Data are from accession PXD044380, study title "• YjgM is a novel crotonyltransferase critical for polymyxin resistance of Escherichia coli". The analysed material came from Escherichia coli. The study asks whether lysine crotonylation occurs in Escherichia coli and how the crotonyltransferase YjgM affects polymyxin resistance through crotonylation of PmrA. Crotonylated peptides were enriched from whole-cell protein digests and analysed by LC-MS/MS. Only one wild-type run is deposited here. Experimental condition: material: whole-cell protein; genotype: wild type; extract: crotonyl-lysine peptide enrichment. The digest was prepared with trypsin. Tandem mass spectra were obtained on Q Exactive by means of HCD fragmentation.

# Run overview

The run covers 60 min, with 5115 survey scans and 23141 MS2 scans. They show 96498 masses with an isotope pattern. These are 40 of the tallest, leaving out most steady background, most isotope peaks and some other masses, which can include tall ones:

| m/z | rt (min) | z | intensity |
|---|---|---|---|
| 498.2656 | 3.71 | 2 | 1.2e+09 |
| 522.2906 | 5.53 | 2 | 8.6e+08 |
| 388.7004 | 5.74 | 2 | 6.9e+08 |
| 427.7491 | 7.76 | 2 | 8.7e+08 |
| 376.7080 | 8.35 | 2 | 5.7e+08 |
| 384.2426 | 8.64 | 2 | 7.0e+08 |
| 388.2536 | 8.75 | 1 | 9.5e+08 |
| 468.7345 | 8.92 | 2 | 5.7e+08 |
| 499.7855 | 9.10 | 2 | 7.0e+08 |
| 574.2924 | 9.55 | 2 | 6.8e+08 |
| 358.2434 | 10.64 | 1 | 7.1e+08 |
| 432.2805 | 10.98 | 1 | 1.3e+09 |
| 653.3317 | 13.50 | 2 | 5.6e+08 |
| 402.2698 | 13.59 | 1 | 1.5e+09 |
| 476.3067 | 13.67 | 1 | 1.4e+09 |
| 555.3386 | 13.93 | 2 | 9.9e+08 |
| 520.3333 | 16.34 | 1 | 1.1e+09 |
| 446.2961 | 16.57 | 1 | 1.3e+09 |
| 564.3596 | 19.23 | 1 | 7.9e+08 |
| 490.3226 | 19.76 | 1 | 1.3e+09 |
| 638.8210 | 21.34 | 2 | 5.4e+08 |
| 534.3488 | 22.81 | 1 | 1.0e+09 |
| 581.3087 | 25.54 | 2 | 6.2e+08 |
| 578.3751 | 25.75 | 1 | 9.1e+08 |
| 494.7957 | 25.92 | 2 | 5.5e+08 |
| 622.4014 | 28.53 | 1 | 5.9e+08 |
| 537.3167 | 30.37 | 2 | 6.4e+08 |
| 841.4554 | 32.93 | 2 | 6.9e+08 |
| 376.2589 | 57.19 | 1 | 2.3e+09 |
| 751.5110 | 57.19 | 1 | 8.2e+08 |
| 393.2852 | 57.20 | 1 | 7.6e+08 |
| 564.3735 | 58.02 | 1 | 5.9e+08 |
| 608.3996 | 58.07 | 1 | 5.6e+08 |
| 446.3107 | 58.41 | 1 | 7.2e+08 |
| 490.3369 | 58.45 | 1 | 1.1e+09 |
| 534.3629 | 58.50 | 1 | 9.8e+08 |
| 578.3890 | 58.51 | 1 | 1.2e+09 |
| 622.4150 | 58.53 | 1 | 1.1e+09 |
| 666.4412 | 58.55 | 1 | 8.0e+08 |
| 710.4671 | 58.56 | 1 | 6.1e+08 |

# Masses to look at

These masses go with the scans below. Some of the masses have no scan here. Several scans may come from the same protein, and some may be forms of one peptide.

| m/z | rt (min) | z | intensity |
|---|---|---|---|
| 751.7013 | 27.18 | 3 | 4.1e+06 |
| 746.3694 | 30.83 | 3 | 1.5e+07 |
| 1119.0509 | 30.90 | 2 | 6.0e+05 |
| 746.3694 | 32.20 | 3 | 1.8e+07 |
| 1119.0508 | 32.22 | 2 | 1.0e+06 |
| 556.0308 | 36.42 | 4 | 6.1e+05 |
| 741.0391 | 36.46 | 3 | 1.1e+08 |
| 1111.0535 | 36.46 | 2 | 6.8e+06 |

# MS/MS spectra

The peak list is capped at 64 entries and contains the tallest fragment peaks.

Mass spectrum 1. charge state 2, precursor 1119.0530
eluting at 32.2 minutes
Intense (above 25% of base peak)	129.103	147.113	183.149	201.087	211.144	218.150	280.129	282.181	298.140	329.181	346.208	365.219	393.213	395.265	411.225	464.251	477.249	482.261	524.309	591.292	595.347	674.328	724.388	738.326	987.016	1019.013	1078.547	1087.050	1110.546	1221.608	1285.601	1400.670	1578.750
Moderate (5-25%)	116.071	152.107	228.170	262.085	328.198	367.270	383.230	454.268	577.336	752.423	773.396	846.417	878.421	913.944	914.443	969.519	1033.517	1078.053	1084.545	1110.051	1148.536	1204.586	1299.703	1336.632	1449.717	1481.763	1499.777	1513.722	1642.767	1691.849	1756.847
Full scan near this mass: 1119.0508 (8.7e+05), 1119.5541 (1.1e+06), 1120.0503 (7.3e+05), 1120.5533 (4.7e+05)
Annotated peaks: 129.103 [y1-H2O]; 147.113 [y1]; 183.149 [int PL-CO]; 201.087 [b2]; 211.144 [int PL]; 218.150 [y2]; 262.085 [int M(ox)N]; 280.129 [b3-H2O]; 282.181 [int APL]; 298.140 [b3]; 328.198 [y3-H2O]; 329.181 [y3-NH3]; 346.208 [y3]; 383.230 [a4]; 393.213 [b4-H2O]; 395.265 [int PLAI]; 411.225 [b4]; 454.268 [a5]; 464.251 [b5-H2O]; 477.249 [y4]; 482.261 [b5]; 524.309 [int PLAIE]; 577.336 [b6-H2O]; 591.292 [y5]; 595.347 [b6]; 674.328 [y6-CH4SO]; 724.388 [b7]; 738.326 [y6]; 773.396 [y7-CH4SO]; 878.421 [y14++]; 913.944 [y15++]; 914.443 [y15++ isotope]; 969.519 [y8-CH4SO]; 987.016 [y17-CH4SO++]; 1019.013 [y17++]; 1033.517 [y8]; 1084.545 [y9-CH4SO]; 1087.050 [prec-CH4SO++]; 1110.051 [prec-H2O++]; 1110.546 [prec-NH3++]; 1148.536 [y9]; 1204.586 [b11]; 1221.608 [y10-CH4SO]; 1285.601 [y10]; 1336.632 [y11-CH4SO]; 1449.717 [y12-CH4SO]; 1481.763 [b13-H2O]; 1499.777 [b13]; 1513.722 [y12]; 1578.750 [y13-CH4SO]; 1642.767 [y13]; 1691.849 [y14-CH4SO]
Best hit: EAPLAIELDHDK(cr)VM(ox)NMQAK (0.99)
Protein: Large ribosomal subunit protein bL25 (rplY, P68919)

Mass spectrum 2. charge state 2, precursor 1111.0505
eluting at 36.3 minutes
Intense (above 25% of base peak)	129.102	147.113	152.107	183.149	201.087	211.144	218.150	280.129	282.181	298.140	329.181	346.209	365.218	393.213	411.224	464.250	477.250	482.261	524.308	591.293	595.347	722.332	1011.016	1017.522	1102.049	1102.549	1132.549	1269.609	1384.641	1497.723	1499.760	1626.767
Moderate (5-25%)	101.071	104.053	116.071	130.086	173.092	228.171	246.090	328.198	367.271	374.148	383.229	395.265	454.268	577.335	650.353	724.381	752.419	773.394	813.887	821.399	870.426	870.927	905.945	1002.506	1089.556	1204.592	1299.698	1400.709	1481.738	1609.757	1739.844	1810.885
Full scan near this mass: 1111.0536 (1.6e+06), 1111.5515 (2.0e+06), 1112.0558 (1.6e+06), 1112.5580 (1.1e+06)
Compared with scan 1, the neutral mass is about 16.01 Da lighter. The peaks in common include scan 1's b6, b7, b11, y1, y2, y3, y4 and y5. Moved by the same mass: that scan's y6 to 722.332, y8 to 1017.522, y9 to 1132.549, y10 to 1269.609, y12 to 1497.723.
Annotated peaks: 101.071 [immonium Q]; 104.053 [immonium M]; 129.102 [y1-H2O]; 130.086 [y1-NH3]; 147.113 [y1]; 173.092 [a2]; 183.149 [int PL-CO]; 201.087 [b2]; 211.144 [int PL]; 218.150 [y2]; 246.090 [int MN]; 280.129 [b3-H2O]; 282.181 [int APL]; 298.140 [b3]; 328.198 [y3-H2O]; 329.181 [y3-NH3]; 346.209 [y3]; 374.148 [int NMQ]; 383.229 [a4]; 393.213 [b4-H2O]; 395.265 [int PLAI]; 411.224 [b4]; 454.268 [a5]; 464.250 [b5-H2O]; 477.250 [y4]; 482.261 [b5]; 524.308 [int PLAIE]; 577.335 [b6-H2O]; 591.293 [y5]; 595.347 [b6]; 722.332 [y6]; 724.381 [b7]; 813.887 [y13++]; 821.399 [y7]; 870.426 [y14++]; 870.927 [y14++ isotope]; 905.945 [y15++]; 1002.506 [y17-NH3++]; 1011.016 [y17++]; 1017.522 [y8]; 1089.556 [b10]; 1102.049 [prec-H2O++]; 1102.549 [prec-NH3++]; 1132.549 [y9]; 1204.592 [b11]; 1269.609 [y10]; 1384.641 [y11]; 1400.709 [b12]; 1497.723 [y12]; 1626.767 [y13]; 1739.844 [y14]; 1810.885 [y15]
Best hit: EAPLAIELDHDK(cr)VMNMQAK (0.99)
Protein: Large ribosomal subunit protein bL25 (rplY, P68919)

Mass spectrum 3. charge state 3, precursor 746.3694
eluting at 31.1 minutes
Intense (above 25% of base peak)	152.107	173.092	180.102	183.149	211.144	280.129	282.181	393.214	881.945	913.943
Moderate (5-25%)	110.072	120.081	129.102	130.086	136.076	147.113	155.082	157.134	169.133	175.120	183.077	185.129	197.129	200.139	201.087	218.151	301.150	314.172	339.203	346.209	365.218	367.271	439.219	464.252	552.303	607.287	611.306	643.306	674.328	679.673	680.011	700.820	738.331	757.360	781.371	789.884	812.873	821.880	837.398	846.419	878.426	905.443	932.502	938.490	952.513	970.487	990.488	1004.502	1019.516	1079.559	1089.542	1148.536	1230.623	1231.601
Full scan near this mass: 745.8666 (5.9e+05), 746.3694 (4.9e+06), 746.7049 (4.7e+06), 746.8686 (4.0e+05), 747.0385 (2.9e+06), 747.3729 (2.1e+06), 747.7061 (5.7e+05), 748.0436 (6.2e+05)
Same neutral mass as scan 1, at another charge. A modification may sit on another residue here, which would move the fragments between the two sites. The peaks in common include scan 1's b2, y1, y2, y3, y6, y9, y14++ and y15++.
Annotated peaks: 110.072 [immonium H]; 129.102 [y1-H2O]; 130.086 [y1-NH3]; 147.113 [y1]; 173.092 [a2]; 183.077 [b2-H2O]; 200.139 [y2-H2O]; 201.087 [b2]; 218.151 [y2]; 280.129 [b3-H2O]; 282.181 [int APL]; 314.172 [int AIE]; 346.209 [y3]; 393.214 [b4-H2O]; 464.252 [b5-H2O]; 607.287 [y5]; 611.306 [y10-CH4SO++]; 643.306 [y10++]; 674.328 [y6-CH4SO]; 679.673 [y17+++]; 680.011 [y17+++ isotope]; 700.820 [y11++]; 738.331 [y6]; 757.360 [y12++]; 789.884 [y13-CH4SO++]; 812.873 [y13-H2O++]; 821.880 [y13++]; 837.398 [y7]; 878.426 [y14++]; 881.945 [y15-CH4SO++]; 913.943 [y15++]; 938.490 [y16-CH4SO++]; 970.487 [y16++]; 1148.536 [y9]
Best hit: EAPLAIELDHDK(cr)VMNM(ox)QAK (0.90); or EAPLAIELDHDK(cr)VM(ox)NMQAK (0.05)
These differ only in where the modification sits.
Protein: Large ribosomal subunit protein bL25 (rplY, P68919)

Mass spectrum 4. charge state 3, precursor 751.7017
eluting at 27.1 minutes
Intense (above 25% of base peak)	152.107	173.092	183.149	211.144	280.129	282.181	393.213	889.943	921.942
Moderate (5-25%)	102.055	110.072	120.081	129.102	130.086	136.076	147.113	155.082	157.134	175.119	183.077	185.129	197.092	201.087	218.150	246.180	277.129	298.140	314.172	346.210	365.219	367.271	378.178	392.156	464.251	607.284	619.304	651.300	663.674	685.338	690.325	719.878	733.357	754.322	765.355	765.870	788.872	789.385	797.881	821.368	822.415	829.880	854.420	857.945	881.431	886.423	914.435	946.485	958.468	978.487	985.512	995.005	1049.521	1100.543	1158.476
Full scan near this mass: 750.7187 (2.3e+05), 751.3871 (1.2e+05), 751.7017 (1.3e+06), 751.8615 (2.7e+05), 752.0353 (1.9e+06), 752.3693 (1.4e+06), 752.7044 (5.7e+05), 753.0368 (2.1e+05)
Compared with scan 1, this peptide measures about 15.99 Da heavier. Shared peaks include that scan's b2, b3, y1, y2 and y3. Shifted by that mass, divided by the ion's charge: scan 1's y5 to 607.284, y6 to 754.322, y8 to 1049.521, y14++ to 886.423, y15++ to 921.942.
Annotated peaks: 102.055 [a1]; 110.072 [immonium H]; 129.102 [y1-H2O]; 130.086 [y1-NH3]; 147.113 [y1]; 173.092 [a2]; 183.077 [b2-H2O]; 201.087 [b2]; 218.150 [y2]; 280.129 [b3-H2O]; 282.181 [int APL]; 298.140 [b3]; 314.172 [int AIE]; 346.210 [y3]; 393.213 [b4-H2O]; 464.251 [b5-H2O]; 607.284 [y5]; 619.304 [y10-CH4SO++]; 651.300 [y10++]; 690.325 [y6-CH4SO]; 733.357 [y12-CH4SO++]; 754.322 [y6]; 765.355 [y12++]; 797.881 [y13-CH4SO++]; 821.368 [y13-NH3++]; 829.880 [y13++]; 854.420 [y14-CH4SO++]; 886.423 [y14++]; 889.943 [y15-CH4SO++]; 921.942 [y15++]; 946.485 [y16-CH4SO++]; 978.487 [y16++]; 985.512 [y8-CH4SO]; 1049.521 [y8]; 1100.543 [y9-CH4SO]
Best hit: EAPLAIELDHDK(cr)VM(ox)NM(ox)QAK (0.99)
Protein: Large ribosomal subunit protein bL25 (rplY, P68919)

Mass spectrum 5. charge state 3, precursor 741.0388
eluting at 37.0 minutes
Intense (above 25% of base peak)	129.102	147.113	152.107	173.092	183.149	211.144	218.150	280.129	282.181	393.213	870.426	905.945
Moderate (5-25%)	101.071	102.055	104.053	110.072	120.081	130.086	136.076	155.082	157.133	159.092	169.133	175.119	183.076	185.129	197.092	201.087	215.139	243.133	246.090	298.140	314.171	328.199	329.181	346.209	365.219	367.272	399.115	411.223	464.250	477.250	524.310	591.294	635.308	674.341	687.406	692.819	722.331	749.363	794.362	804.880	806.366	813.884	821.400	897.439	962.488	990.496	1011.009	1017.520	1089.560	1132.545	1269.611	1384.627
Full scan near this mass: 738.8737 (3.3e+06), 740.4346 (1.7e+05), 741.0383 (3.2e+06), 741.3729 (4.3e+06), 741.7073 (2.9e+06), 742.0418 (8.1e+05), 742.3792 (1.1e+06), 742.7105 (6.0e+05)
The same neutral mass as scan 2, in a different charge state. The peaks in common include scan 2's y8, y9, y10, y11, y13++, y14++, y15++ and y17++.
Annotated peaks: 101.071 [immonium Q]; 102.055 [a1]; 104.053 [immonium M]; 110.072 [immonium H]; 129.102 [y1-H2O]; 130.086 [y1-NH3]; 147.113 [y1]; 157.133 [int LA-CO]; 173.092 [a2]; 183.076 [b2-H2O]; 183.149 [int PL-CO]; 185.129 [int LA]; 201.087 [b2]; 211.144 [int PL]; 215.139 [int IE-CO]; 218.150 [y2]; 243.133 [int IE]; 246.090 [int MN]; 280.129 [b3-H2O]; 282.181 [int APL]; 298.140 [b3]; 314.171 [int AIE]; 328.199 [y3-H2O]; 329.181 [y3-NH3]; 346.209 [y3]; 393.213 [b4-H2O]; 411.223 [b4]; 464.250 [b5-H2O]; 477.250 [y4]; 524.310 [int PLAIE]; 591.294 [y5]; 635.308 [y10++]; 674.341 [y17+++]; 692.819 [y11++]; 722.331 [y6]; 749.363 [y12++]; 804.880 [y13-H2O++]; 813.884 [y13++]; 821.400 [y7]; 870.426 [y14++]; 897.439 [y15-NH3++]; 905.945 [y15++]; 962.488 [y16++]; 1011.009 [y17++]; 1017.520 [y8]; 1089.560 [b10]; 1132.545 [y9]; 1269.611 [y10]; 1384.627 [y11]
Best hit: EAPLAIELDHDK(cr)VMNMQAK (0.99)
Protein: Large ribosomal subunit protein bL25 (rplY, P68919)

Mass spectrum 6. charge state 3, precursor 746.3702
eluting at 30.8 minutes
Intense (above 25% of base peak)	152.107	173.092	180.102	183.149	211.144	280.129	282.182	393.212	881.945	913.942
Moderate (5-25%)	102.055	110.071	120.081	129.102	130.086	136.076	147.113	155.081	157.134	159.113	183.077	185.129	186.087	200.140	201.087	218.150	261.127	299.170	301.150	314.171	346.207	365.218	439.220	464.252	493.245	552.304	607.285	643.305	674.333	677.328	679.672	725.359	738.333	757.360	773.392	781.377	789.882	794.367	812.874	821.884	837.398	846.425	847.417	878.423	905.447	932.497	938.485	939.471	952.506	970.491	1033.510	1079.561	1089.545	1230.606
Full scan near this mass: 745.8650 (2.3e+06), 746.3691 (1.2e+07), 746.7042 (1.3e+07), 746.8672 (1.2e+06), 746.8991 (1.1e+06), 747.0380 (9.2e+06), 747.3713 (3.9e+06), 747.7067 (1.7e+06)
Same precursor as scan 3 and at about the same time. Recurring here: that scan's y7, y10++, y12++, y13++, y14++, y15++, y16++ and y17+++.
Annotated peaks: 102.055 [a1]; 110.071 [immonium H]; 129.102 [y1-H2O]; 130.086 [y1-NH3]; 147.113 [y1]; 173.092 [a2]; 183.077 [b2-H2O]; 200.140 [y2-H2O]; 201.087 [b2]; 218.150 [y2]; 280.129 [b3-H2O]; 282.182 [int APL]; 314.171 [int AIE]; 346.207 [y3]; 393.212 [b4-H2O]; 464.252 [b5-H2O]; 493.245 [y4]; 607.285 [y5]; 643.305 [y10++]; 674.333 [y6-CH4SO]; 679.672 [y17+++]; 725.359 [y12-CH4SO++]; 738.333 [y6]; 757.360 [y12++]; 773.392 [y7-CH4SO]; 789.882 [y13-CH4SO++]; 812.874 [y13-H2O++]; 821.884 [y13++]; 837.398 [y7]; 846.425 [y14-CH4SO++]; 878.423 [y14++]; 881.945 [y15-CH4SO++]; 913.942 [y15++]; 938.485 [y16-CH4SO++]; 952.506 [b9]; 970.491 [y16++]; 1033.510 [y8]; 1089.545 [b10]
Best hit: EAPLAIELDHDK(cr)VMNM(ox)QAK (0.99)
Protein: Large ribosomal subunit protein bL25 (rplY, P68919)

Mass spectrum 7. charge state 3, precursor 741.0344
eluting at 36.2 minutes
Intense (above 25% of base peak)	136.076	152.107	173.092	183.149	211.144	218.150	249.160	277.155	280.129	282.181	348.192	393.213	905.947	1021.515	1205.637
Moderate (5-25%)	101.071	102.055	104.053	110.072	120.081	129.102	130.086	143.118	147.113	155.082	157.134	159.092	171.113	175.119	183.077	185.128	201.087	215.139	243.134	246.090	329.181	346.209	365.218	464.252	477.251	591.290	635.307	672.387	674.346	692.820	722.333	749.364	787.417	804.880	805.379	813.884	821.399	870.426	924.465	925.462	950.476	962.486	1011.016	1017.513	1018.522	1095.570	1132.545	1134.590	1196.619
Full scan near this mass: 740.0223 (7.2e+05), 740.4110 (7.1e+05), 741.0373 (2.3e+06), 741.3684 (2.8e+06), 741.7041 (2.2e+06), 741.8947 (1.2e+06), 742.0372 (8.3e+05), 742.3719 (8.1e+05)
The same neutral mass as scan 2, in a different charge state and at about the same time. Shared peaks include scan 2's y6, y7, y8, y9, y13++, y14++, y15++ and y17++.
Annotated peaks: 101.071 [immonium Q]; 102.055 [a1]; 104.053 [immonium M]; 110.072 [immonium H]; 129.102 [y1-H2O]; 130.086 [y1-NH3]; 147.113 [y1]; 173.092 [a2]; 183.077 [b2-H2O]; 201.087 [b2]; 218.150 [y2]; 280.129 [b3-H2O]; 282.181 [int APL]; 329.181 [y3-NH3]; 346.209 [y3]; 393.213 [b4-H2O]; 464.252 [b5-H2O]; 477.251 [y4]; 591.290 [y5]; 635.307 [y10++]; 674.346 [y17+++]; 692.820 [y11++]; 722.333 [y6]; 749.364 [y12++]; 804.880 [y13-H2O++]; 805.379 [y13-H2O++ isotope]; 813.884 [y13++]; 821.399 [y7]; 870.426 [y14++]; 905.947 [y15++]; 962.486 [y16++]; 1011.016 [y17++]; 1017.513 [y8]; 1018.522 [y8 isotope]; 1132.545 [y9]
Best hit: EAPLAIELDHDK(cr)VMNMQAK (0.90)
Protein: Large ribosomal subunit protein bL25 (rplY, P68919)

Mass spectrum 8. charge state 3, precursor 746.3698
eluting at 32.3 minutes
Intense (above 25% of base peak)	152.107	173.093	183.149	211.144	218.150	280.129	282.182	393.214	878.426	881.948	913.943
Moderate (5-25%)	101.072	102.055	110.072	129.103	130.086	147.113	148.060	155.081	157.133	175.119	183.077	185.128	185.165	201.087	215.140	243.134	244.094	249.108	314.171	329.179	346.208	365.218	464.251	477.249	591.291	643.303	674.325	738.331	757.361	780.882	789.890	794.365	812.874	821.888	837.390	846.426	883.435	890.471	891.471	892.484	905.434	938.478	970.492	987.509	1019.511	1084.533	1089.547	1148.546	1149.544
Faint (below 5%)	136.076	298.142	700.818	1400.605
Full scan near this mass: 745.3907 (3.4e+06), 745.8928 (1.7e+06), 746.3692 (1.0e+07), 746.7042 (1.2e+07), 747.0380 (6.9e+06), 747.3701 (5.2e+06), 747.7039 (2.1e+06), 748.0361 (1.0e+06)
The same precursor as scan 6, but 2 min later. A modification may sit on another residue here, which would move the fragments between the two sites. Recurring here: scan 6's y6, y7, y10++, y12++, y13++, y14++, y15++ and y16++.
Annotated peaks: 101.072 [immonium Q]; 102.055 [a1]; 110.072 [immonium H]; 129.103 [y1-H2O]; 130.086 [y1-NH3]; 147.113 [y1]; 157.133 [int LA-CO]; 173.093 [a2]; 183.077 [b2-H2O]; 183.149 [int PL-CO]; 185.128 [int LA]; 201.087 [b2]; 211.144 [int PL]; 215.140 [int IE-CO]; 218.150 [y2]; 243.134 [int IE]; 280.129 [b3-H2O]; 282.182 [int APL]; 298.142 [b3]; 314.171 [int AIE]; 329.179 [y3-NH3]; 346.208 [y3]; 393.214 [b4-H2O]; 464.251 [b5-H2O]; 477.249 [y4]; 591.291 [y5]; 643.303 [y10++]; 674.325 [y6-CH4SO]; 700.818 [y11++]; 738.331 [y6]; 757.361 [y12++]; 812.874 [y13-H2O++]; 821.888 [y13++]; 837.390 [y7]; 846.426 [y14-CH4SO++]; 878.426 [y14++]; 881.948 [y15-CH4SO++]; 905.434 [y15-NH3++]; 913.943 [y15++]; 970.492 [y16++]; 1089.547 [b10]; 1148.546 [y9]; 1149.544 [y9 isotope]
Best hit: EAPLAIELDHDK(cr)VM(ox)NMQAK (0.99)
Protein: Large ribosomal subunit protein bL25 (rplY, P68919)

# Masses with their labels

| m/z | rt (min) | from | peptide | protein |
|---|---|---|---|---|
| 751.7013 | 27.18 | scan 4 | EAPLAIELDHDK(cr)VM(ox)NM(ox)QAK | rplY |
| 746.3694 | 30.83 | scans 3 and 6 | EAPLAIELDHDK(cr)VMNM(ox)QAK | rplY |
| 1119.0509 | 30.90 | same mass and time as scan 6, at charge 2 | EAPLAIELDHDK(cr)VMNM(ox)QAK | rplY |
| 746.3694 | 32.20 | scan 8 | EAPLAIELDHDK(cr)VM(ox)NMQAK | rplY |
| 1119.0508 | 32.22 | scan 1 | EAPLAIELDHDK(cr)VM(ox)NMQAK | rplY |
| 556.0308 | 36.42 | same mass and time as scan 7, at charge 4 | EAPLAIELDHDK(cr)VMNMQAK | rplY |
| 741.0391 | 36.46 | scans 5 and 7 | EAPLAIELDHDK(cr)VMNMQAK | rplY |
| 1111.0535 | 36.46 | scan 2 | EAPLAIELDHDK(cr)VMNMQAK | rplY |